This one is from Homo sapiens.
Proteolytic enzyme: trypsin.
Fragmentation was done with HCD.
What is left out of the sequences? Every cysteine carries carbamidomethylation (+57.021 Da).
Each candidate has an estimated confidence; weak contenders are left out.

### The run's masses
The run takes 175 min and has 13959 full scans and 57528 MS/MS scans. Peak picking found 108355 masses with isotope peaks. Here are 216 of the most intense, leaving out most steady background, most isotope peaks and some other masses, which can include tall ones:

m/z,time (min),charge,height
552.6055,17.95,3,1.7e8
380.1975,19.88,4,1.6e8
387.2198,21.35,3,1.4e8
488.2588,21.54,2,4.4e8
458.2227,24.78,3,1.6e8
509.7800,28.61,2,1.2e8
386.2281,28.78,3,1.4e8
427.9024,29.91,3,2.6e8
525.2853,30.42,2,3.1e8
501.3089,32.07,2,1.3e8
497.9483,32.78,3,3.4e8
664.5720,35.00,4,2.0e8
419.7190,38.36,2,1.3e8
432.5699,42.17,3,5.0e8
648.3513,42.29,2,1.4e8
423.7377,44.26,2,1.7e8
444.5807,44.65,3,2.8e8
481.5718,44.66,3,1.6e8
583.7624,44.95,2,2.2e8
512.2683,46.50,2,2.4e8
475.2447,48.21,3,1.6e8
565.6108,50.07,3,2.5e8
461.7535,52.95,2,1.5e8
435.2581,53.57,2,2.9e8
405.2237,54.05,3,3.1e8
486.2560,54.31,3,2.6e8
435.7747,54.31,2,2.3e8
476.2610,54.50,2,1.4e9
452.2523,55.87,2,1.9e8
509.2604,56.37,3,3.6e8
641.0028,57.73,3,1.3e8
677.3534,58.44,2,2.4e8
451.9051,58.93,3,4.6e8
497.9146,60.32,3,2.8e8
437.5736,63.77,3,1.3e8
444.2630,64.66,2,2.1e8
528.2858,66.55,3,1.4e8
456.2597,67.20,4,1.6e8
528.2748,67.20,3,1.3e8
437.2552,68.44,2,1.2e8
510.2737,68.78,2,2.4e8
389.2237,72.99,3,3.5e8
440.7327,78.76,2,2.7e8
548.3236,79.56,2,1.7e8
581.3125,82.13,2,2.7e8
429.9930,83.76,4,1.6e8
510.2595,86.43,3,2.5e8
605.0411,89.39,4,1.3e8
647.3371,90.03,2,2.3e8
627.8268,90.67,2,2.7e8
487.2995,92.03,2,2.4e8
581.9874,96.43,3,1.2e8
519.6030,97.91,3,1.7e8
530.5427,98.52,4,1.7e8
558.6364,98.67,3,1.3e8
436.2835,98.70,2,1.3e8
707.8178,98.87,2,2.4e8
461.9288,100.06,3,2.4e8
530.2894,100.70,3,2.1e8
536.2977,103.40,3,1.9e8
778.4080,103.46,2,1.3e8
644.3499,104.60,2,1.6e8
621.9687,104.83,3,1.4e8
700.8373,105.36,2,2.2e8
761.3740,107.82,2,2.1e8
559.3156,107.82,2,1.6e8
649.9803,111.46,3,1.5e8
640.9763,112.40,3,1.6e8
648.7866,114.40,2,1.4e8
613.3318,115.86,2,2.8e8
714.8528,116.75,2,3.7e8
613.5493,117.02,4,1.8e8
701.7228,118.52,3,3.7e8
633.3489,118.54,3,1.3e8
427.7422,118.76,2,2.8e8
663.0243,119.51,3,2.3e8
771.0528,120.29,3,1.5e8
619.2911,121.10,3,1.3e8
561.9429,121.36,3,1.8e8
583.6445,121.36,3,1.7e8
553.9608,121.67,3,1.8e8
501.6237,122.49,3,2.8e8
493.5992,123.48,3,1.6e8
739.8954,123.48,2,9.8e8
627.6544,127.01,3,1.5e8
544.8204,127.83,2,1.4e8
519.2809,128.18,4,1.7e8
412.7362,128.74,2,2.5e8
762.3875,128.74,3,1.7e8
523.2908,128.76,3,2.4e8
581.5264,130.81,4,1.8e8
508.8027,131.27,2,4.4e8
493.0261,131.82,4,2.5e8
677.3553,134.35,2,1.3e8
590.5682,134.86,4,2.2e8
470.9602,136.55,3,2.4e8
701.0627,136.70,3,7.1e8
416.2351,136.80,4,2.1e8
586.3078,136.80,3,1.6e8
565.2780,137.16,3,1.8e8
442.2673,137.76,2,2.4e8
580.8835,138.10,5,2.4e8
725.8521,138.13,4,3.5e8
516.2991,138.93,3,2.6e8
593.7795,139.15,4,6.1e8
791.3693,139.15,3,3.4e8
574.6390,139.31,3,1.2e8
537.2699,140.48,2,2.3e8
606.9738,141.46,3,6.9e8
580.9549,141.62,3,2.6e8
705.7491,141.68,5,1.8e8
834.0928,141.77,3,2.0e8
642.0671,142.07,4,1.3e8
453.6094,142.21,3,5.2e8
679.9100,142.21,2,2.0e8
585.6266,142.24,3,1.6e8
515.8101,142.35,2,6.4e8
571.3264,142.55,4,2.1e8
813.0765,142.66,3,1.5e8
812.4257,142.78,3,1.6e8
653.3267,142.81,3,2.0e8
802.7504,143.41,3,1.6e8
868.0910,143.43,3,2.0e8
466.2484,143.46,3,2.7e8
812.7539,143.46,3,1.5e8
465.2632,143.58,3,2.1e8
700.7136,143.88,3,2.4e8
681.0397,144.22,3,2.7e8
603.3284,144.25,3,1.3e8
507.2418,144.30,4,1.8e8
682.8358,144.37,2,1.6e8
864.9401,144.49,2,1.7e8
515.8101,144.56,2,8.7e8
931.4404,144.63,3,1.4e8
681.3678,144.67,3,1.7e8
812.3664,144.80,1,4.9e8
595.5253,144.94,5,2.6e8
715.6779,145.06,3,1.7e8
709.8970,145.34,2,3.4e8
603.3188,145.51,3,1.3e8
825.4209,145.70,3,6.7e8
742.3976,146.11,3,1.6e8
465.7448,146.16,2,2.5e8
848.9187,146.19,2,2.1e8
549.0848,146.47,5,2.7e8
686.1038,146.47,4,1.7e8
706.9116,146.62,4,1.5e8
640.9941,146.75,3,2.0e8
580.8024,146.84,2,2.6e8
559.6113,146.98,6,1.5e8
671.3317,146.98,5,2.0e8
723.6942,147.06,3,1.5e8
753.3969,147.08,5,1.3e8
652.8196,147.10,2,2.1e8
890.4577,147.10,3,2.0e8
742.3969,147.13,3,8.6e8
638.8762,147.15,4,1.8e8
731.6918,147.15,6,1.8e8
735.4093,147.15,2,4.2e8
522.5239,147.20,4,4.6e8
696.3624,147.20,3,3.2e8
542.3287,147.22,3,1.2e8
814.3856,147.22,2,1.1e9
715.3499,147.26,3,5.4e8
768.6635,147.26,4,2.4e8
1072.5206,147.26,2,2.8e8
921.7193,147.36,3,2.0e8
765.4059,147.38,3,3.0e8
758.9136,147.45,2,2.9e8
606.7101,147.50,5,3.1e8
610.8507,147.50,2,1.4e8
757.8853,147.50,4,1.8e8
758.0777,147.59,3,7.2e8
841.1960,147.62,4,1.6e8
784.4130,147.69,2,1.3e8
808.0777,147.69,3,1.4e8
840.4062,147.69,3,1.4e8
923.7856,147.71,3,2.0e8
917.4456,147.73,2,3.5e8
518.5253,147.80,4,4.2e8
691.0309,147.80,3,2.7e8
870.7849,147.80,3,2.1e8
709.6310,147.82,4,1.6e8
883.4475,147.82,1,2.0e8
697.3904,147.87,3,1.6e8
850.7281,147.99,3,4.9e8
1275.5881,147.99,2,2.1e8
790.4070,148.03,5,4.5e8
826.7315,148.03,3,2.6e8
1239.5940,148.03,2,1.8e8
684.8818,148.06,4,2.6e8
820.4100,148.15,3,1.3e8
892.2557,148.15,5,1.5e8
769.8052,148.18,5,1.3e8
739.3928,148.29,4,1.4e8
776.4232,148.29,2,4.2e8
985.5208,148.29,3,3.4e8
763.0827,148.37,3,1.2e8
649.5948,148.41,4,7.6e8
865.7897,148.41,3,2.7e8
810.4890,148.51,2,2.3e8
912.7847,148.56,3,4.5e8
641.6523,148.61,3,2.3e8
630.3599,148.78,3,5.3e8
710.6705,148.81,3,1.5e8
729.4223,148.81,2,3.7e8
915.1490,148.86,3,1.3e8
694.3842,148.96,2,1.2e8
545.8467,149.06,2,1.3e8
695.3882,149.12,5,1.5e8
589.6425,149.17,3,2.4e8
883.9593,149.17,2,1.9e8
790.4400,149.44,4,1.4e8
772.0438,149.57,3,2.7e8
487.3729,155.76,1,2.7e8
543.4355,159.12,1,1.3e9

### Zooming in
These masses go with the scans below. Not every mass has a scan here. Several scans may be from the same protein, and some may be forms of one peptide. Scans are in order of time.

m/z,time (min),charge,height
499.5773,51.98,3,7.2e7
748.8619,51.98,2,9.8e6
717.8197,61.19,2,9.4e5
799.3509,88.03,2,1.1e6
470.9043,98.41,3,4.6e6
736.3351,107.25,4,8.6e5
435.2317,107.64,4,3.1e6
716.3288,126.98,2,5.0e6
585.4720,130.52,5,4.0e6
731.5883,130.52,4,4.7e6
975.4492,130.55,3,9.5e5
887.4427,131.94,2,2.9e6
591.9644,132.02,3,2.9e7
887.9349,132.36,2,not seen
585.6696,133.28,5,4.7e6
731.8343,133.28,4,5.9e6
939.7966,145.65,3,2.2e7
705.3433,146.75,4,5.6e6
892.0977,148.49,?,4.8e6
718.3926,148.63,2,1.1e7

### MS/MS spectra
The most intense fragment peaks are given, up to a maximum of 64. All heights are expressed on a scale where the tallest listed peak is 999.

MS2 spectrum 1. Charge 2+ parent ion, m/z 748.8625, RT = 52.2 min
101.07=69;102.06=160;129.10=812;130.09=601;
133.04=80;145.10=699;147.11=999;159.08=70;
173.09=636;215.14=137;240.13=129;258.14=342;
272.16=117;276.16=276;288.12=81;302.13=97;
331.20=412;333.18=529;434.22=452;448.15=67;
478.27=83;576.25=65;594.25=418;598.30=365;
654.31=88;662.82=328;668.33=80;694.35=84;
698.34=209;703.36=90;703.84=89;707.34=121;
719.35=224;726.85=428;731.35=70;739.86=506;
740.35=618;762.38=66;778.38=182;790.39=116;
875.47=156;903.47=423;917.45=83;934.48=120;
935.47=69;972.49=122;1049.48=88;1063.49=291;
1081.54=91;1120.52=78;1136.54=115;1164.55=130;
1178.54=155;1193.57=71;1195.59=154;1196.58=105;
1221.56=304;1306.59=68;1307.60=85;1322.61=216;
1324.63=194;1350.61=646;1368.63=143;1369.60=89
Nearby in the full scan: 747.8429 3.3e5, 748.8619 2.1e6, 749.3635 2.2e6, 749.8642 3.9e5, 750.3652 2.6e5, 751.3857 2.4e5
Interpretation: TAENFRALCTGEK (confidence 0.99)
Protein: Peptidyl-prolyl cis-trans isomerase F, mitochondrial (PPIF, P30405) (or a close relative)
Peaks accounted for:
| m/z | ion |
|---|---|
| 102.06 | Imm-E |
| 129.10 | y1-H2O |
| 130.09 | y1-NH3 |
| 133.04 | Imm-C(cam) |
| 145.10 | a2 |
| 147.11 | y1 |
| 159.08 | TG internal |
| 173.09 | b2 |
| 258.14 | y2-H2O |
| 276.16 | y2 |
| 288.12 | TGE internal |
| 302.13 | b3 |
| 333.18 | y3 |
| 434.22 | y4 |
| 448.15 | CTGE internal |
| 576.25 | y5-H2O |
| 594.25 | y5 |
| 598.30 | y10++ |
| 662.82 | y11++ |
| 698.34 | y12++ |
| 707.34 | y6 |
| 719.35 | b6 |
| 739.86 | precursor-H2O++ |
| 740.35 | precursor-NH3++ |
| 762.38 | a7 |
| 778.38 | y7 |
| 790.39 | b7 |
| 875.47 | a8 |
| 903.47 | b8 |
| 917.45 | y8-NH3 |
| 934.48 | y8 |
| 1063.49 | b9 |
| 1081.54 | y9 |
| 1136.54 | a10 |
| 1164.55 | b10 |
| 1193.57 | a11 |
| 1195.59 | y10 |
| 1221.56 | b11 |
| 1307.60 | y11-NH3 |
| 1322.61 | a12 |
| 1324.63 | y11 |
| 1350.61 | b12 |

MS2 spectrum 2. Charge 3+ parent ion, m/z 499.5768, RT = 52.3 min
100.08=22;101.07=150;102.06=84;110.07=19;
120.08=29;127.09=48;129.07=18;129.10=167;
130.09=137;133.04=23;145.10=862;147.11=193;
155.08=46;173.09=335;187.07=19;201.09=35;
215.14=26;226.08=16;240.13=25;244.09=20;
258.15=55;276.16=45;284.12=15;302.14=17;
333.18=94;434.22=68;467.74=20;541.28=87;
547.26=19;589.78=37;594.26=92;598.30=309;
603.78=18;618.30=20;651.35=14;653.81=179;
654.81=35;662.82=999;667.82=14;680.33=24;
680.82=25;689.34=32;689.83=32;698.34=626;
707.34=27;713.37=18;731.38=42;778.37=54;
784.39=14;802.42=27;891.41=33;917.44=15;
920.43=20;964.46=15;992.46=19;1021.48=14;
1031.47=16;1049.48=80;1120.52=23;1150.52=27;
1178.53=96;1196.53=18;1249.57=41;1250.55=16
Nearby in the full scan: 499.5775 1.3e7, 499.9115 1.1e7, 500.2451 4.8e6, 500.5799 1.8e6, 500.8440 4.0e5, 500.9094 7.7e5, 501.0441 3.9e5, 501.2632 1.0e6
The same neutral mass as scan 1, at another charge and at about the same time. The peaks in common include that scan's y3, y4, y5, y6, y7, y10++, y11++ and y12++.
Interpretation: TAENFRALCTGEK (confidence 0.99)
Protein: Peptidyl-prolyl cis-trans isomerase F, mitochondrial (PPIF, P30405) (or a close relative)
Peaks accounted for:
| m/z | ion |
|---|---|
| 102.06 | Imm-E |
| 120.08 | Imm-F |
| 129.10 | y1-H2O |
| 130.09 | y1-NH3 |
| 133.04 | Imm-C(cam) |
| 145.10 | a2 |
| 147.11 | y1 |
| 155.08 | b2-H2O |
| 173.09 | b2 |
| 187.07 | GE internal |
| 201.09 | AE internal |
| 226.08 | EN-H2O internal |
| 244.09 | EN internal |
| 258.15 | y2-H2O |
| 276.16 | y2 |
| 284.12 | b3-H2O |
| 302.14 | b3 |
| 333.18 | y3 |
| 434.22 | y4 |
| 467.74 | y8++ |
| 541.28 | y9++ |
| 547.26 | ENFR internal |
| 589.78 | y10-NH3++ |
| 594.26 | y5 |
| 598.30 | y10++ |
| 653.81 | y11-H2O++ |
| 662.82 | y11++ |
| 689.83 | y12-NH3++ |
| 698.34 | y12++ |
| 707.34 | y6 |
| 778.37 | y7 |
| 917.44 | y8-NH3 |

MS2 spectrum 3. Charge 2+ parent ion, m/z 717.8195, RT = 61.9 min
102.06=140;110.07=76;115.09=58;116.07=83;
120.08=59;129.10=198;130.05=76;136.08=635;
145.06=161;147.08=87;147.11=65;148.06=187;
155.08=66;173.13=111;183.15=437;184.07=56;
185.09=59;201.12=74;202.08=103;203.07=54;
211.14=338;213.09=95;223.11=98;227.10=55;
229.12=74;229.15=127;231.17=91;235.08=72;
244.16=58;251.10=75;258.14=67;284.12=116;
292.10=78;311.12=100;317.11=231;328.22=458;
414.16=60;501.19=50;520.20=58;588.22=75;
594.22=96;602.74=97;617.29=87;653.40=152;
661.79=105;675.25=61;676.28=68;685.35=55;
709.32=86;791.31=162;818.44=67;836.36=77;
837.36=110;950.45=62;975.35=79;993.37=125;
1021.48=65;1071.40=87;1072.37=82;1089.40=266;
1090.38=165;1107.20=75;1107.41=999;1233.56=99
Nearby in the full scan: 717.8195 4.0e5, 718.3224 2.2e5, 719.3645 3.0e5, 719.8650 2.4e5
Interpretation: GSGDPSSSSSSGNPLV (confidence 0.99)
Protein: Peptidyl-prolyl cis-trans isomerase F, mitochondrial (PPIF, P30405)
Peaks accounted for:
| m/z | ion |
|---|---|
| 145.06 | b2 |
| 184.07 | b3-H2O |
| 202.08 | b3 |
| 231.17 | y2 |
| 317.11 | b4 |
| 328.22 | y3 |
| 414.16 | b5 |
| 501.19 | b6 |
| 588.22 | b7 |
| 675.25 | b8 |
| 975.35 | b12-H2O |
| 993.37 | b12 |
| 1021.48 | y11 |
| 1089.40 | b13-H2O |
| 1090.38 | b13-NH3 |
| 1107.41 | b13 |
| 1233.56 | y13 |

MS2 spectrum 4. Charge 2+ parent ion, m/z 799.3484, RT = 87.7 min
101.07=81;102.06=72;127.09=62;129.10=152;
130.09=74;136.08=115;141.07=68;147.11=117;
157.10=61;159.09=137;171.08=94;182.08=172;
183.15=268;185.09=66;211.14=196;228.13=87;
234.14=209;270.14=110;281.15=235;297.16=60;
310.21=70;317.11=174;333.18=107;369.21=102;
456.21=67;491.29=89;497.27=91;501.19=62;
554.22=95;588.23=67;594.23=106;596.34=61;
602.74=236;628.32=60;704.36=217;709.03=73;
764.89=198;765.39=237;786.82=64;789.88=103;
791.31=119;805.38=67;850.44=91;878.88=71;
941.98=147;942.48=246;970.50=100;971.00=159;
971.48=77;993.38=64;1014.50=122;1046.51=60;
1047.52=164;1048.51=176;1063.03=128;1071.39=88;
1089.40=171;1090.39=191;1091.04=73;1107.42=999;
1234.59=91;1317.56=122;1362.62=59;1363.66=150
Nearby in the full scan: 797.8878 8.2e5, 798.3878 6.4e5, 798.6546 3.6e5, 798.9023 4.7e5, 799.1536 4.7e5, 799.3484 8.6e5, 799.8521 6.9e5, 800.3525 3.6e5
Compared with scan 3, the neutral mass is about 163.06 Da heavier. Recurring here: scan 3's b4, b6, b7, b12 and b13. Shifted by that mass: scan 3's y3 to 491.29 (y4 here).
Interpretation: GSGDPSSSSSSGNPLVY (confidence 0.90)
Protein: Peptidyl-prolyl cis-trans isomerase F, mitochondrial (PPIF, P30405)
Peaks accounted for:
| m/z | ion |
|---|---|
| 136.08 | Imm-Y |
| 182.08 | y1 |
| 281.15 | y2 |
| 310.21 | PLV internal |
| 317.11 | b4 |
| 491.29 | y4 |
| 501.19 | b6 |
| 588.23 | b7 |
| 993.38 | b12 |
| 1089.40 | b13-H2O |
| 1090.39 | b13-NH3 |
| 1107.42 | b13 |
| 1317.56 | b15 |

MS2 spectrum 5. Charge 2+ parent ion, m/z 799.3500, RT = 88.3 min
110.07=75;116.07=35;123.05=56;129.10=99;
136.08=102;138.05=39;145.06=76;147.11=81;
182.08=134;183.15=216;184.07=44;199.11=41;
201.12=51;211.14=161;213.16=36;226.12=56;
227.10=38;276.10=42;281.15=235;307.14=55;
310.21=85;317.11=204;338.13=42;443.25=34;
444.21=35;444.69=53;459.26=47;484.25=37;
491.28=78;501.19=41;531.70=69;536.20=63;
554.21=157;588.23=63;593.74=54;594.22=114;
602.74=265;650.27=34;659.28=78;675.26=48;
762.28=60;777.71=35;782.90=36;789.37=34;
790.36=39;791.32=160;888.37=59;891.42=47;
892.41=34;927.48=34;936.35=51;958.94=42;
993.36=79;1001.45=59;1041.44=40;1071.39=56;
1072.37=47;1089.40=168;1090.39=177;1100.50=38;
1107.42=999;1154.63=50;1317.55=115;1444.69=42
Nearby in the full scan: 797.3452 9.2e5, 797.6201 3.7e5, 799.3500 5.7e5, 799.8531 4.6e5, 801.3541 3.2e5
The same precursor as scan 4. Shared peaks include that scan's b6, b7, b12, b13, b15, y1, y2 and y4.
Interpretation: GSGDPSSSSSSGNPLVY (confidence 0.99)
Protein: Peptidyl-prolyl cis-trans isomerase F, mitochondrial (PPIF, P30405)
Peaks accounted for:
| m/z | ion |
|---|---|
| 136.08 | Imm-Y |
| 145.06 | b2 |
| 182.08 | y1 |
| 183.15 | PL-CO internal |
| 184.07 | b3-H2O |
| 211.14 | PL internal |
| 213.16 | LV internal |
| 281.15 | y2 |
| 310.21 | PLV internal |
| 317.11 | b4 |
| 491.28 | y4 |
| 501.19 | b6 |
| 588.23 | b7 |
| 675.26 | b8 |
| 762.28 | b9 |
| 936.35 | b11 |
| 993.36 | b12 |
| 1089.40 | b13-H2O |
| 1090.39 | b13-NH3 |
| 1107.42 | b13 |
| 1317.55 | b15 |

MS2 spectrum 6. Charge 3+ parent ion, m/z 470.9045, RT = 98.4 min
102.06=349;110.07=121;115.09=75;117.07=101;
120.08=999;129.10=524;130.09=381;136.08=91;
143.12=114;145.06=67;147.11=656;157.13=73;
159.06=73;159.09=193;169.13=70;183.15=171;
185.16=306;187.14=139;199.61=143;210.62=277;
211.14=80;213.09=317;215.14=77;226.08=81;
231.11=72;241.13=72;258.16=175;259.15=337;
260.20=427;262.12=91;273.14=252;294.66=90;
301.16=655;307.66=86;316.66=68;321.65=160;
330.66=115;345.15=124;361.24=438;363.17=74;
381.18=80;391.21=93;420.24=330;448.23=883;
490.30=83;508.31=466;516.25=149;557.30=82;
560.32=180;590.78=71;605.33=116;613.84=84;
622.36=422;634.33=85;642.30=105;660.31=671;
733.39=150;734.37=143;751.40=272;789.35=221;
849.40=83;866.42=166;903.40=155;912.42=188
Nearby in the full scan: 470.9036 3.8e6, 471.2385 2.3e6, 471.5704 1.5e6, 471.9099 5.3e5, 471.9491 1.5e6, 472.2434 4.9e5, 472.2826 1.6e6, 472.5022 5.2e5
Interpretation: GSRFPDENFTLK (confidence 0.99)
Protein: Peptidyl-prolyl cis-trans isomerase F, mitochondrial (PPIF, P30405)
Peaks accounted for:
| m/z | ion |
|---|---|
| 102.06 | Imm-E |
| 117.07 | a2 |
| 120.08 | Imm-F |
| 129.10 | y1-H2O |
| 130.09 | y1-NH3 |
| 145.06 | b2 |
| 147.11 | y1 |
| 187.14 | TL-CO internal |
| 213.09 | PD internal |
| 215.14 | TL internal |
| 260.20 | y2 |
| 262.12 | NF internal |
| 273.14 | b5++ |
| 301.16 | b3 |
| 330.66 | b6++ |
| 345.15 | NFT-H2O internal |
| 361.24 | y3 |
| 363.17 | NFT internal |
| 391.21 | SRF internal |
| 420.24 | a4 |
| 448.23 | b4 |
| 490.30 | y4-H2O |
| 508.31 | y4 |
| 516.25 | RFPD internal |
| 605.33 | y5-NH3 |
| 622.36 | y5 |
| 642.30 | b6-H2O |
| 660.31 | b6 |
| 733.39 | y6-H2O |
| 734.37 | y6-NH3 |
| 751.40 | y6 |
| 789.35 | b7 |
| 849.40 | y7-NH3 |
| 866.42 | y7 |
| 903.40 | b8 |

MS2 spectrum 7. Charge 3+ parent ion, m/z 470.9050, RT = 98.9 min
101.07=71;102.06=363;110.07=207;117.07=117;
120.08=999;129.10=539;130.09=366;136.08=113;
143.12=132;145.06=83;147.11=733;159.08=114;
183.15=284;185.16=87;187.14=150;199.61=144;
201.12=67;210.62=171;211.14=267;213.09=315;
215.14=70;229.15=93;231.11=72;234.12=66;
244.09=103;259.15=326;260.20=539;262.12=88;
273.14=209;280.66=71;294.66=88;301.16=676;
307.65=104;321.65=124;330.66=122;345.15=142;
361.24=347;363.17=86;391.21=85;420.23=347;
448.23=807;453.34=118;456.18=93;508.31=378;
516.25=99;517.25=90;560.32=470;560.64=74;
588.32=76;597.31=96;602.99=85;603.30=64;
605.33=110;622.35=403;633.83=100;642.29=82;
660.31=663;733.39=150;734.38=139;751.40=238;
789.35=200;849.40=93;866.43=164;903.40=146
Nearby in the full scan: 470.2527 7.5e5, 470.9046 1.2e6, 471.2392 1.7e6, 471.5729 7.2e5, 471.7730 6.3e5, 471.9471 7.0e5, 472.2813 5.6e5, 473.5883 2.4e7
Same precursor as scan 6. The peaks in common include scan 6's b8, y1, y2, y3, y4, y5, y6 and y7.
Interpretation: GSRFPDENFTLK (confidence 0.99)
Protein: Peptidyl-prolyl cis-trans isomerase F, mitochondrial (PPIF, P30405)
Peaks accounted for:
| m/z | ion |
|---|---|
| 102.06 | Imm-E |
| 117.07 | a2 |
| 120.08 | Imm-F |
| 129.10 | y1-H2O |
| 130.09 | y1-NH3 |
| 145.06 | b2 |
| 147.11 | y1 |
| 187.14 | TL-CO internal |
| 213.09 | PD internal |
| 215.14 | TL internal |
| 234.12 | NF-CO internal |
| 244.09 | EN internal |
| 260.20 | y2 |
| 262.12 | NF internal |
| 273.14 | b5++ |
| 301.16 | b3 |
| 321.65 | b6-H2O++ |
| 330.66 | b6++ |
| 345.15 | NFT-H2O internal |
| 361.24 | y3 |
| 363.17 | NFT internal |
| 391.21 | SRF internal |
| 420.23 | a4 |
| 448.23 | b4 |
| 508.31 | y4 |
| 516.25 | RFPD internal |
| 605.33 | y5-NH3 |
| 622.35 | y5 |
| 633.83 | y10++ |
| 660.31 | b6 |
| 733.39 | y6-H2O |
| 734.38 | y6-NH3 |
| 751.40 | y6 |
| 789.35 | b7 |
| 849.40 | y7-NH3 |
| 866.43 | y7 |
| 903.40 | b8 |

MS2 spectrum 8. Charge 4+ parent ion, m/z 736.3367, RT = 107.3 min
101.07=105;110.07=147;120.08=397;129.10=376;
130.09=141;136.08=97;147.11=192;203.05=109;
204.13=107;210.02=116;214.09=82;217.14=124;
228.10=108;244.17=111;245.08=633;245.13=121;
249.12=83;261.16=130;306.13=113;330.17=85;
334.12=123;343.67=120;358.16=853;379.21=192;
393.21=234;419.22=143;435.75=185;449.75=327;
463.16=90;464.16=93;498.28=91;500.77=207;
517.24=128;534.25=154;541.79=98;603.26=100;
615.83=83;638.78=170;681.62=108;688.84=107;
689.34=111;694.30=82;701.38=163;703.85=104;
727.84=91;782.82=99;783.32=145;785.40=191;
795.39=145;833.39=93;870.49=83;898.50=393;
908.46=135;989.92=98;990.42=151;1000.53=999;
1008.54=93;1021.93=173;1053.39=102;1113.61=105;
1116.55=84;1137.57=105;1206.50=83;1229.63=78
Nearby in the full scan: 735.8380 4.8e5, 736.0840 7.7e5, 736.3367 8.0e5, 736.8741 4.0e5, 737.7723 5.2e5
Interpretation: GSTFHRVIPSFM(ox)CQAGDFTNHN(deam)GTGGK picked at isotope +2 (confidence 0.90)
Protein: Peptidyl-prolyl cis-trans isomerase F, mitochondrial (PPIF, P30405)
Peaks accounted for:
| m/z | ion |
|---|---|
| 101.07 | Imm-Q |
| 110.07 | Imm-H |
| 120.08 | Imm-F |
| 129.10 | y1-H2O |
| 130.09 | y1-NH3 |
| 147.11 | y1 |
| 204.13 | y2 |
| 228.10 | b3-H2O |
| 261.16 | y3 |
| 343.67 | b6++ |
| 393.21 | b7++ |
| 419.22 | y5 |
| 449.75 | b8++ |
| 498.28 | b9++ |
| 517.24 | y10++ |
| 534.25 | y6 |
| 541.79 | b10++ |
| 603.26 | y12++ |
| 638.78 | y13++ |
| 681.62 | y19+++ |
| 688.84 | b12++ |
| 689.34 | b12++ isotope |
| 694.30 | y14-NH3++ |
| 782.82 | y15++ |
| 783.32 | y15++ isotope |
| 785.40 | b7 |
| 870.49 | a8 |
| 898.50 | b8 |
| 989.92 | y19-CH4SO++ |
| 990.42 | y19-CH4SO++ isotope |
| 1021.93 | y19++ |
| 1229.63 | b11 |

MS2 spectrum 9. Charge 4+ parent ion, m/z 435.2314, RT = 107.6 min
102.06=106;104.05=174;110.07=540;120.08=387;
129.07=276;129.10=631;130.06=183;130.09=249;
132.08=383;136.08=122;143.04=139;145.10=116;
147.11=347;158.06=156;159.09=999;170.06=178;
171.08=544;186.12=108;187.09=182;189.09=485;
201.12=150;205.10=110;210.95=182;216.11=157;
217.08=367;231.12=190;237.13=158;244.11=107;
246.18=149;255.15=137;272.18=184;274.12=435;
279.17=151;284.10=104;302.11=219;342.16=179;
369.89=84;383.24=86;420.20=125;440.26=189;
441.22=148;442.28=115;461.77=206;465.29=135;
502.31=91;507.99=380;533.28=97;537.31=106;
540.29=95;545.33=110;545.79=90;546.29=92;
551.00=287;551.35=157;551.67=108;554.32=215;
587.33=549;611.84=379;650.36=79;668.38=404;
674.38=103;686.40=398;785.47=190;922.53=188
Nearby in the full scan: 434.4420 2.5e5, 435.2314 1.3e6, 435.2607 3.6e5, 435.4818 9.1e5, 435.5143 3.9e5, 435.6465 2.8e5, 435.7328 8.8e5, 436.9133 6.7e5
Interpretation: TDWLDGKHVVFGHVK (confidence 0.99)
Protein: Peptidyl-prolyl cis-trans isomerase F, mitochondrial (PPIF, P30405)
Peaks accounted for:
| m/z | ion |
|---|---|
| 110.07 | Imm-H |
| 120.08 | Imm-F |
| 129.10 | y1-H2O |
| 130.09 | y1-NH3 |
| 147.11 | y1 |
| 159.09 | Imm-W |
| 186.12 | GK internal |
| 189.09 | a2 |
| 205.10 | FG internal |
| 217.08 | b2 |
| 237.13 | HV internal |
| 246.18 | y2 |
| 274.12 | DW-CO internal |
| 302.11 | DW internal |
| 342.16 | FGH internal |
| 369.89 | y10+++ |
| 383.24 | y3 |
| 440.26 | y4 |
| 461.77 | y8++ |
| 546.29 | y14+++ |
| 554.32 | y10++ |
| 587.33 | y5 |
| 611.84 | y11++ |
| 668.38 | y12++ |
| 686.40 | y6 |
| 785.47 | y7 |
| 922.53 | y8 |

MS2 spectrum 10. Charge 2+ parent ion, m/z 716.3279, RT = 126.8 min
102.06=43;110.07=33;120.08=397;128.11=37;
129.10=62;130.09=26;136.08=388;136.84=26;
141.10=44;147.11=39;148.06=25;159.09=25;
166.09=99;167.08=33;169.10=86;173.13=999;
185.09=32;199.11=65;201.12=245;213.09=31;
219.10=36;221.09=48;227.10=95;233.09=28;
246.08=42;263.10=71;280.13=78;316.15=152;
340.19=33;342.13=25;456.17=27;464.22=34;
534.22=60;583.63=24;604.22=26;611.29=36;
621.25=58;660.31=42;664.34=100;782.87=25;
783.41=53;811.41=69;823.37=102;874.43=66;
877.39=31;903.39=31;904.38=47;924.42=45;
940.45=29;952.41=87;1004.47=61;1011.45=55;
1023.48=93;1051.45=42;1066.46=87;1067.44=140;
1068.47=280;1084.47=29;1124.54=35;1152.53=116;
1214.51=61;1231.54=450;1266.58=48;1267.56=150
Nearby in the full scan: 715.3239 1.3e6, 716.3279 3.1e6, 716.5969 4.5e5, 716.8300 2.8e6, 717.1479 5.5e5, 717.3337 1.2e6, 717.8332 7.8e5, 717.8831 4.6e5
Interpretation: SIYGSRFPDENF (confidence 0.99)
Protein: Peptidyl-prolyl cis-trans isomerase F, mitochondrial (PPIF, P30405)
Peaks accounted for:
| m/z | ion |
|---|---|
| 102.06 | Imm-E |
| 120.08 | Imm-F |
| 136.08 | Imm-Y |
| 166.09 | y1 |
| 173.13 | a2 |
| 185.09 | PD-CO internal |
| 201.12 | b2 |
| 213.09 | PD internal |
| 221.09 | YG internal |
| 263.10 | y2-NH3 |
| 280.13 | y2 |
| 342.13 | PDE internal |
| 456.17 | PDEN internal |
| 464.22 | YGSR internal |
| 604.22 | y5-NH3 |
| 621.25 | y5 |
| 664.34 | b6 |
| 783.41 | a7 |
| 811.41 | b7 |
| 924.42 | y7 |
| 1011.45 | y8 |
| 1023.48 | b9 |
| 1051.45 | y9-NH3 |
| 1068.47 | y9 |
| 1124.54 | a10 |
| 1152.53 | b10 |
| 1214.51 | y10-NH3 |
| 1231.54 | y10 |
| 1266.58 | b11 |

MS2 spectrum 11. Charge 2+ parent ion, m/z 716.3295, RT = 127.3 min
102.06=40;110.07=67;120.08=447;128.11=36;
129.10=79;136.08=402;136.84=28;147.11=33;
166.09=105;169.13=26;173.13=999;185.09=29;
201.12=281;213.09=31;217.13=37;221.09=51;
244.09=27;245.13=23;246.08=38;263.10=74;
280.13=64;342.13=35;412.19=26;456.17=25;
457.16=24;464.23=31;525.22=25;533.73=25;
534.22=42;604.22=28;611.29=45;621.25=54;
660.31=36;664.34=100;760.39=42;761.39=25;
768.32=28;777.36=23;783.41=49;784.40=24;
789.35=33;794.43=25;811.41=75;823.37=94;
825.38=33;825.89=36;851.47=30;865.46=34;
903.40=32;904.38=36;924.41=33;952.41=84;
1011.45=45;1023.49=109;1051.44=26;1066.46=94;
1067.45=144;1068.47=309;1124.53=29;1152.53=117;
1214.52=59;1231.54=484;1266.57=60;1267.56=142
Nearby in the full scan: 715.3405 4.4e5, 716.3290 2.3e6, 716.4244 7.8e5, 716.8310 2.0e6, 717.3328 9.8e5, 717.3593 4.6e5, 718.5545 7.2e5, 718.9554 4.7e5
Same precursor as scan 10. The peaks in common include scan 10's b10, b11, y1, y2, y5, y8, y9 and y10.
Interpretation: SIYGSRFPDENF (confidence 0.99)
Protein: Peptidyl-prolyl cis-trans isomerase F, mitochondrial (PPIF, P30405)
Peaks accounted for:
| m/z | ion |
|---|---|
| 102.06 | Imm-E |
| 120.08 | Imm-F |
| 136.08 | Imm-Y |
| 166.09 | y1 |
| 173.13 | a2 |
| 185.09 | PD-CO internal |
| 201.12 | b2 |
| 213.09 | PD internal |
| 217.13 | FP-CO internal |
| 221.09 | YG internal |
| 244.09 | EN internal |
| 245.13 | FP internal |
| 263.10 | y2-NH3 |
| 280.13 | y2 |
| 342.13 | PDE internal |
| 456.17 | PDEN internal |
| 464.23 | YGSR internal |
| 604.22 | y5-NH3 |
| 621.25 | y5 |
| 664.34 | b6 |
| 768.32 | y6 |
| 783.41 | a7 |
| 811.41 | b7 |
| 1011.45 | y8 |
| 1023.49 | b9 |
| 1051.44 | y9-NH3 |
| 1068.47 | y9 |
| 1124.53 | a10 |
| 1152.53 | b10 |
| 1214.52 | y10-NH3 |
| 1231.54 | y10 |
| 1266.57 | b11 |

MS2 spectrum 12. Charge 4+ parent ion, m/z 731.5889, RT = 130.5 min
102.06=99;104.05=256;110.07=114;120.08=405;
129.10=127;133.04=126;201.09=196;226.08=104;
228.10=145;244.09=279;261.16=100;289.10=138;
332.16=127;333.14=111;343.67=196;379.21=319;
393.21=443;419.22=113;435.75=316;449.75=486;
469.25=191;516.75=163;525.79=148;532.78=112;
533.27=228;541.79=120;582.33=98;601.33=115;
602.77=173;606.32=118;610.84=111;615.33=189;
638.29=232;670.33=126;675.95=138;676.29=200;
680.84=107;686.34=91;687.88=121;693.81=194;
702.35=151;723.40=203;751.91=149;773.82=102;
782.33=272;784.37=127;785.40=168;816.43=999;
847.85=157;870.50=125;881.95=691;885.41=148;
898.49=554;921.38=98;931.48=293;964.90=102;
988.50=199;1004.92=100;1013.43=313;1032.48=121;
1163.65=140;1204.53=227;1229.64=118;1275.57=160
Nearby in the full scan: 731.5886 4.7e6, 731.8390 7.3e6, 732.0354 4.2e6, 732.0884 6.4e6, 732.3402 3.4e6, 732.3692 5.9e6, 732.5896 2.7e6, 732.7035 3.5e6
Interpretation: GSTFHRVIPSFMCQAGDFTNHNGTGGK (confidence 0.99)
Protein: Peptidyl-prolyl cis-trans isomerase F, mitochondrial (PPIF, P30405)
Peaks accounted for:
| m/z | ion |
|---|---|
| 104.05 | Imm-M |
| 110.07 | Imm-H |
| 120.08 | Imm-F |
| 129.10 | y1-H2O |
| 133.04 | Imm-C(cam) |
| 228.10 | b3-H2O |
| 244.09 | AGD internal |
| 261.16 | y3 |
| 289.10 | CQ internal |
| 332.16 | PSF internal |
| 343.67 | b6++ |
| 393.21 | b7++ |
| 419.22 | y5 |
| 449.75 | b8++ |
| 516.75 | y10++ |
| 532.78 | b10-H2O++ |
| 533.27 | y6 |
| 541.79 | b10++ |
| 602.77 | y12++ |
| 606.32 | b11-H2O++ |
| 615.33 | b11++ |
| 638.29 | y13++ |
| 670.33 | y7 |
| 675.95 | y19+++ |
| 676.29 | y19+++ isotope |
| 680.84 | b12++ |
| 686.34 | b6 |
| 693.81 | y14-NH3++ |
| 773.82 | y15-NH3++ |
| 782.33 | y15++ |
| 784.37 | y8 |
| 785.40 | b7 |
| 847.85 | y16++ |
| 870.50 | a8 |
| 885.41 | y9 |
| 898.49 | b8 |
| 921.38 | y17++ |
| 964.90 | y18++ |
| 1004.92 | y19-NH3++ |
| 1013.43 | y19++ |
| 1032.48 | y10 |
| 1204.53 | y12 |
| 1229.64 | b11 |
| 1275.57 | y13 |

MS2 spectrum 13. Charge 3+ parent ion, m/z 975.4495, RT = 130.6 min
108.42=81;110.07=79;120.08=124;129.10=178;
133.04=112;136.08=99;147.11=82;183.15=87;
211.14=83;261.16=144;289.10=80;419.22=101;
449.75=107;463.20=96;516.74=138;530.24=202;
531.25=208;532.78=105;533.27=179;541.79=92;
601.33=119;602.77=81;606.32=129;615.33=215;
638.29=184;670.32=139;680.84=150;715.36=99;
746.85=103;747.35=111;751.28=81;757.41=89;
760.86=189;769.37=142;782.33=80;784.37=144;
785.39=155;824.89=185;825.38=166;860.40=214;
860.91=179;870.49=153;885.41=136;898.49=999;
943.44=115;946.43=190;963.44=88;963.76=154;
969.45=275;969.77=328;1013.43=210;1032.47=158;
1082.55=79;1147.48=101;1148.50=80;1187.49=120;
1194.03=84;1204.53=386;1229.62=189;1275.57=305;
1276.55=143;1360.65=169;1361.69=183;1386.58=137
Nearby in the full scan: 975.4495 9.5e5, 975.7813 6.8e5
Interpretation: GSTFHRVIPSFMCQAGDFTNHNGTGGK picked at isotope +1 (confidence 0.99)
Protein: Peptidyl-prolyl cis-trans isomerase F, mitochondrial (PPIF, P30405)
Peaks accounted for:
| m/z | ion |
|---|---|
| 110.07 | Imm-H |
| 120.08 | Imm-F |
| 129.10 | y1-H2O |
| 133.04 | Imm-C(cam) |
| 147.11 | y1 |
| 183.15 | IP-CO internal |
| 211.14 | IP internal |
| 261.16 | y3 |
| 289.10 | CQ internal |
| 419.22 | y5 |
| 449.75 | b8++ |
| 463.20 | PSFM internal |
| 516.74 | y10++ |
| 530.24 | b5 |
| 531.25 | b5 isotope |
| 532.78 | b10-H2O++ |
| 533.27 | y6 |
| 541.79 | b10++ |
| 602.77 | y12++ |
| 606.32 | b11-H2O++ |
| 615.33 | b11++ |
| 638.29 | y13++ |
| 670.32 | y7 |
| 680.84 | b12++ |
| 751.28 | PSFMCQ internal |
| 757.41 | a7 |
| 760.86 | b13++ |
| 782.33 | y15++ |
| 784.37 | y8 |
| 785.39 | b7 |
| 824.89 | b14++ |
| 860.40 | b15++ |
| 885.41 | y9 |
| 898.49 | b8 |
| 946.43 | b17++ |
| 969.45 | precursor-NH3+++ |
| 1013.43 | y19++ |
| 1032.47 | y10 |
| 1082.55 | b10 |
| 1187.49 | y12-NH3 |
| 1204.53 | y12 |
| 1275.57 | y13 |
| 1386.58 | y14-NH3 |

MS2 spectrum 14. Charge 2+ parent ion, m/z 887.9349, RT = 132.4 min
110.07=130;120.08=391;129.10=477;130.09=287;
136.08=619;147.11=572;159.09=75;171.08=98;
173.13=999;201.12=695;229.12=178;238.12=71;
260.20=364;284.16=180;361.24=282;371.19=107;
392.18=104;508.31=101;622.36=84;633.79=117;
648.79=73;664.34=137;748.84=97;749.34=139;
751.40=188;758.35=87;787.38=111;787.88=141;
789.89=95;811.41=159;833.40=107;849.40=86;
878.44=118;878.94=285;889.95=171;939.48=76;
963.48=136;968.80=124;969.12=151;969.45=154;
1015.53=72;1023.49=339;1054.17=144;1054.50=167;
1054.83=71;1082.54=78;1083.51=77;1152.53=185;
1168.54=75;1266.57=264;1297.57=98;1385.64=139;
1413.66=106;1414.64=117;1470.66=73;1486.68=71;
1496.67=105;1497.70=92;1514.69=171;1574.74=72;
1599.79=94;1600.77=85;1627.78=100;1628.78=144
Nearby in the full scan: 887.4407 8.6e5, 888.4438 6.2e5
Interpretation: SIYGSRFPDENFTLK picked at isotope +1 (confidence 0.90)
Protein: Peptidyl-prolyl cis-trans isomerase F, mitochondrial (PPIF, P30405)
Peaks accounted for:
| m/z | ion |
|---|---|
| 120.08 | Imm-F |
| 129.10 | y1-H2O |
| 130.09 | y1-NH3 |
| 136.08 | Imm-Y |
| 147.11 | y1 |
| 173.13 | a2 |
| 201.12 | b2 |
| 260.20 | y2 |
| 361.24 | y3 |
| 508.31 | y4 |
| 622.36 | y5 |
| 633.79 | b11++ |
| 664.34 | b6 |
| 748.84 | b13-H2O++ |
| 749.34 | b13-NH3++ |
| 751.40 | y6 |
| 787.38 | y13++ |
| 787.88 | y13++ isotope |
| 811.41 | b7 |
| 849.40 | y7-NH3 |
| 878.44 | precursor-H2O++ |
| 878.94 | precursor-NH3++ |
| 963.48 | y8 |
| 1023.49 | b9 |
| 1152.53 | b10 |
| 1266.57 | b11 |
| 1496.67 | b13-H2O |
| 1514.69 | b13 |
| 1627.78 | b14 |
| 1628.78 | b14 isotope |

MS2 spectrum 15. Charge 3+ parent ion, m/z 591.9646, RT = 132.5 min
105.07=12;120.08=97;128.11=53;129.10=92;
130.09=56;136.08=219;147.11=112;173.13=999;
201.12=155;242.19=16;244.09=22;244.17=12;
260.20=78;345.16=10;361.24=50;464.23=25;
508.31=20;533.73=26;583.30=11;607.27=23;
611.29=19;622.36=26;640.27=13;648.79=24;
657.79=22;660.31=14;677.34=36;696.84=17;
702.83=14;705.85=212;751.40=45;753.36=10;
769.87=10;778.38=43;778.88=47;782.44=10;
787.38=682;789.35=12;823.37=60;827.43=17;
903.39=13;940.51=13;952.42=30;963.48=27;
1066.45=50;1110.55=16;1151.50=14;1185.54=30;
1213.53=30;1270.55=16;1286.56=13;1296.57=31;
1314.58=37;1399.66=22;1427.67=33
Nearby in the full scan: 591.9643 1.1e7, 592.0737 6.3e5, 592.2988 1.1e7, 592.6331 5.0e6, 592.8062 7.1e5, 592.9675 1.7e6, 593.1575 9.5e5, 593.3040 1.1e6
Compared with scan 11, this peptide measures about 342.23 Da heavier. Recurring here: scan 11's b2. Moved by the same mass: scan 11's y1 to 508.31 (y4 here), y2 to 622.36 (y5 here), y5 to 963.48 (y8 here), y6 to 1110.55 (y9 here).
Interpretation: SIYGSRFPDENFTLK (confidence 0.99)
Protein: Peptidyl-prolyl cis-trans isomerase F, mitochondrial (PPIF, P30405)
Peaks accounted for:
| m/z | ion |
|---|---|
| 120.08 | Imm-F |
| 129.10 | y1-H2O |
| 130.09 | y1-NH3 |
| 136.08 | Imm-Y |
| 147.11 | y1 |
| 173.13 | a2 |
| 201.12 | b2 |
| 242.19 | y2-H2O |
| 244.09 | EN internal |
| 260.20 | y2 |
| 361.24 | y3 |
| 464.23 | YGSR internal |
| 508.31 | y4 |
| 622.36 | y5 |
| 677.34 | y11++ |
| 696.84 | y12-H2O++ |
| 705.85 | y12++ |
| 751.40 | y6 |
| 778.38 | y13-H2O++ |
| 778.88 | y13-NH3++ |
| 787.38 | y13++ |
| 963.48 | y8 |
| 1110.55 | y9 |

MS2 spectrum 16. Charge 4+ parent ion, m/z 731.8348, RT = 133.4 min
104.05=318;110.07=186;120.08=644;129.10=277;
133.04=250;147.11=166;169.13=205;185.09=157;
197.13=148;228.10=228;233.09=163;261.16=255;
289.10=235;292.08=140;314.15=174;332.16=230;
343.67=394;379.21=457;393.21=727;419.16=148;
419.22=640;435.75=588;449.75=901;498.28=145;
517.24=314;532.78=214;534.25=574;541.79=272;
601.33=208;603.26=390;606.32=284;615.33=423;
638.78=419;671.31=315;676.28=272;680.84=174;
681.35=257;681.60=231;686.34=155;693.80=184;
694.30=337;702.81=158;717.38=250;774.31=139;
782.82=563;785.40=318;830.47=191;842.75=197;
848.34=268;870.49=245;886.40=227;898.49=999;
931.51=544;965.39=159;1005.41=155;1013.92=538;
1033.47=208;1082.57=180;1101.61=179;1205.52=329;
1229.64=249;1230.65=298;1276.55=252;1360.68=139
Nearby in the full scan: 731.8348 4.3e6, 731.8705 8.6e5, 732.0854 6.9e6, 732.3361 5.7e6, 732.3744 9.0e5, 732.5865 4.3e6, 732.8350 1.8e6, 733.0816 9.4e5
Compared with scan 12, this peptide measures about 0.98 Da heavier. The peaks in common include scan 12's b8, b8++, b10++, b11, b11++, b12++, y3 and y5. Moved by the same mass, divided by the ion's charge: that scan's y6 to 534.25, y7 to 671.31, y9 to 886.40, y10 to 1033.47, y10++ to 517.24.
Interpretation: GSTFHRVIPSFMCQAGDFTNHN(deam)GTGGK (confidence 0.98)
Protein: Peptidyl-prolyl cis-trans isomerase F, mitochondrial (PPIF, P30405)
Peaks accounted for:
| m/z | ion |
|---|---|
| 104.05 | Imm-M |
| 110.07 | Imm-H |
| 120.08 | Imm-F |
| 129.10 | y1-H2O |
| 133.04 | Imm-C(cam) |
| 147.11 | y1 |
| 185.09 | PS internal |
| 228.10 | b3-H2O |
| 261.16 | y3 |
| 289.10 | CQ internal |
| 292.08 | MC internal |
| 314.15 | PSF-H2O internal |
| 332.16 | PSF internal |
| 343.67 | b6++ |
| 393.21 | b7++ |
| 419.22 | y5 |
| 449.75 | b8++ |
| 498.28 | b9++ |
| 517.24 | y10++ |
| 532.78 | b10-H2O++ |
| 534.25 | y6 |
| 541.79 | b10++ |
| 603.26 | y12++ |
| 606.32 | b11-H2O++ |
| 615.33 | b11++ |
| 638.78 | y13++ |
| 671.31 | y7 |
| 676.28 | y19+++ |
| 680.84 | b12++ |
| 681.35 | b12++ isotope |
| 686.34 | b6 |
| 693.80 | y14-H2O++ |
| 694.30 | y14-NH3++ |
| 702.81 | y14++ |
| 774.31 | y15-NH3++ |
| 782.82 | y15++ |
| 785.40 | b7 |
| 848.34 | y16++ |
| 870.49 | a8 |
| 886.40 | y9 |
| 898.49 | b8 |
| 965.39 | y18++ |
| 1005.41 | y19-NH3++ |
| 1013.92 | y19++ |
| 1033.47 | y10 |
| 1082.57 | b10 |
| 1205.52 | y12 |
| 1229.64 | b11 |
| 1230.65 | b11 isotope |
| 1276.55 | y13 |
| 1360.68 | b12 |

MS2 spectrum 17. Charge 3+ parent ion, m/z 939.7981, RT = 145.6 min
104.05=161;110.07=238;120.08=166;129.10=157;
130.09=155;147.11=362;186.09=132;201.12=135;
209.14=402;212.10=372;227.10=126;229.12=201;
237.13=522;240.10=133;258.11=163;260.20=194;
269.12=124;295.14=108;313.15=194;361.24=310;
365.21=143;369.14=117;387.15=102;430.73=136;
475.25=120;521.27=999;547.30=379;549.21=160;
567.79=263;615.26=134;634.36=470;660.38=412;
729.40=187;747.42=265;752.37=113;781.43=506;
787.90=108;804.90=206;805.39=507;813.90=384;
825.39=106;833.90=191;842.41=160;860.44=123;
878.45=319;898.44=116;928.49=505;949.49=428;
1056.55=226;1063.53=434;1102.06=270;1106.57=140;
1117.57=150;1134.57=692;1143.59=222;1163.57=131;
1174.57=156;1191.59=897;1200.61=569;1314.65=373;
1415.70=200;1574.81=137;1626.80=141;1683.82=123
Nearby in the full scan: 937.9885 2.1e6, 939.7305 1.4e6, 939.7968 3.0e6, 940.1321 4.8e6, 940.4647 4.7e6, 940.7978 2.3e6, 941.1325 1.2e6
Interpretation: HVGPGVLSMANAGPNTNGSQFFICTIK (confidence 0.99)
Protein: Peptidyl-prolyl cis-trans isomerase F, mitochondrial (PPIF, P30405)
Peaks accounted for:
| m/z | ion |
|---|---|
| 104.05 | Imm-M |
| 110.07 | Imm-H |
| 120.08 | Imm-F |
| 129.10 | y1-H2O |
| 130.09 | y1-NH3 |
| 147.11 | y1 |
| 186.09 | AN internal |
| 201.12 | LS internal |
| 209.14 | a2 |
| 212.10 | PN internal |
| 237.13 | b2 |
| 260.20 | y2 |
| 269.12 | GPN internal |
| 295.14 | PNT-H2O internal |
| 313.15 | PNT internal |
| 361.24 | y3 |
| 365.21 | b8-H2O++ |
| 430.73 | b9-H2O++ |
| 475.25 | b10++ |
| 521.27 | y4 |
| 547.30 | b6 |
| 567.79 | b12++ |
| 634.36 | y5 |
| 660.38 | b7 |
| 729.40 | b8-H2O |
| 747.42 | b8 |
| 752.37 | b16++ |
| 781.43 | y6 |
| 804.90 | y14-H2O++ |
| 805.39 | y14-NH3++ |
| 813.90 | y14++ |
| 833.90 | y15-NH3++ |
| 842.41 | y15++ |
| 860.44 | b9-H2O |
| 878.45 | b9 |
| 928.49 | y7 |
| 949.49 | b10 |
| 1056.55 | y8 |
| 1063.53 | b11 |
| 1106.57 | a12 |
| 1134.57 | b12 |
| 1143.59 | y9 |
| 1174.57 | b13-NH3 |
| 1191.59 | b13 |
| 1200.61 | y10 |
| 1314.65 | y11 |
| 1415.70 | y12 |
| 1626.80 | y14 |
| 1683.82 | y15 |

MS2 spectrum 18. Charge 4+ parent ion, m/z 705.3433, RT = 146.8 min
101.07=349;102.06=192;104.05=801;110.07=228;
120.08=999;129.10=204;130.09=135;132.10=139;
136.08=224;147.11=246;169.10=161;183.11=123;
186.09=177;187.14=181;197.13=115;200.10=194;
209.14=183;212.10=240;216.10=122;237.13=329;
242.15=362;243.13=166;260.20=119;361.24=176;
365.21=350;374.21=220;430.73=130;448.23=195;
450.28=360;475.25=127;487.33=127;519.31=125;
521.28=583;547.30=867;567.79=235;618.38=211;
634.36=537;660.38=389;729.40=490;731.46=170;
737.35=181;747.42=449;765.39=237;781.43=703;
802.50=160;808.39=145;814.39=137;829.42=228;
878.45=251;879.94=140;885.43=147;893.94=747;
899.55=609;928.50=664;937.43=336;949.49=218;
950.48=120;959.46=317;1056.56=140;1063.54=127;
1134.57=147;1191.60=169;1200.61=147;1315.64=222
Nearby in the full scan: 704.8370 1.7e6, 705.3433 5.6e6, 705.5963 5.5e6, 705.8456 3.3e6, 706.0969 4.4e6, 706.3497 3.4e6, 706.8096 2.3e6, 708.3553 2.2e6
Compared with scan 17, the neutral mass is about 0.97 Da heavier. Recurring here: scan 17's y2, y3, y4, y5, y6, y7, y8 and y10. Moved by the same mass, divided by the ion's charge: that scan's y11 to 1315.64, y14++ to 814.39.
Interpretation: HVGPGVLSMANAGPNTN(deam)GSQFFICTIK (confidence 0.95)
Protein: Peptidyl-prolyl cis-trans isomerase F, mitochondrial (PPIF, P30405)
Peaks accounted for:
| m/z | ion |
|---|---|
| 101.07 | Imm-Q |
| 104.05 | Imm-M |
| 110.07 | Imm-H |
| 120.08 | Imm-F |
| 129.10 | y1-H2O |
| 130.09 | y1-NH3 |
| 147.11 | y1 |
| 186.09 | AN internal |
| 209.14 | a2 |
| 212.10 | PN internal |
| 216.10 | NT internal |
| 237.13 | b2 |
| 260.20 | y2 |
| 361.24 | y3 |
| 365.21 | b8-H2O++ |
| 374.21 | b8++ |
| 430.73 | b9-H2O++ |
| 448.23 | b5 |
| 475.25 | b10++ |
| 521.28 | y4 |
| 547.30 | b6 |
| 567.79 | b12++ |
| 634.36 | y5 |
| 660.38 | b7 |
| 729.40 | b8-H2O |
| 747.42 | b8 |
| 781.43 | y6 |
| 814.39 | y14++ |
| 878.45 | b9 |
| 928.50 | y7 |
| 937.43 | b20-NH3++ |
| 949.49 | b10 |
| 1056.56 | y8 |
| 1063.54 | b11 |
| 1134.57 | b12 |
| 1191.60 | b13 |
| 1200.61 | y10 |
| 1315.64 | y11 |

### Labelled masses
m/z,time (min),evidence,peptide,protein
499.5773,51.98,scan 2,TAENFRALCTGEK,PPIF (or a close relative)
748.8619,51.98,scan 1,TAENFRALCTGEK,PPIF (or a close relative)
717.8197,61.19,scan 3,GSGDPSSSSSSGNPLV,PPIF
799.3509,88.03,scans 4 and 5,GSGDPSSSSSSGNPLVY,PPIF
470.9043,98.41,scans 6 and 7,GSRFPDENFTLK,PPIF
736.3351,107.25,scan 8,GSTFHRVIPSFM(ox)CQAGDFTNHN(deam)GTGGK picked at isotope +2,PPIF
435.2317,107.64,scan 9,TDWLDGKHVVFGHVK,PPIF
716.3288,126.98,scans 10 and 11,SIYGSRFPDENF,PPIF
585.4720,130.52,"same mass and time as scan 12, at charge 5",GSTFHRVIPSFMCQAGDFTNHNGTGGK,PPIF
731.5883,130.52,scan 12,GSTFHRVIPSFMCQAGDFTNHNGTGGK,PPIF
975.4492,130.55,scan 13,GSTFHRVIPSFMCQAGDFTNHNGTGGK picked at isotope +1,PPIF
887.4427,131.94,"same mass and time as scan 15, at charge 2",SIYGSRFPDENFTLK,PPIF
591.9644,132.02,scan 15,SIYGSRFPDENFTLK,PPIF
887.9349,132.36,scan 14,SIYGSRFPDENFTLK picked at isotope +1,PPIF
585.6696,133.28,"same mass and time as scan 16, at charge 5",GSTFHRVIPSFMCQAGDFTNHN(deam)GTGGK,PPIF
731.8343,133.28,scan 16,GSTFHRVIPSFMCQAGDFTNHN(deam)GTGGK,PPIF
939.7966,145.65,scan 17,HVGPGVLSMANAGPNTNGSQFFICTIK,PPIF
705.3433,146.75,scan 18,HVGPGVLSMANAGPNTN(deam)GSQFFICTIK,PPIF
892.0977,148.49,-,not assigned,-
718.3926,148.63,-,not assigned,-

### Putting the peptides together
- Scans 1, 2, 3, 4, 5, 6, 7, 8, 9, 10, 11, 12, 13, 14, 15, 16, 17 and 18: 9 peptides of Peptidyl-prolyl cis-trans isomerase F, mitochondrial (PPIF, P30405). These scans cover residues 33-49, 74-86 and 92-175 of its 207 residues. 1 of the peptides could also come from a close relative.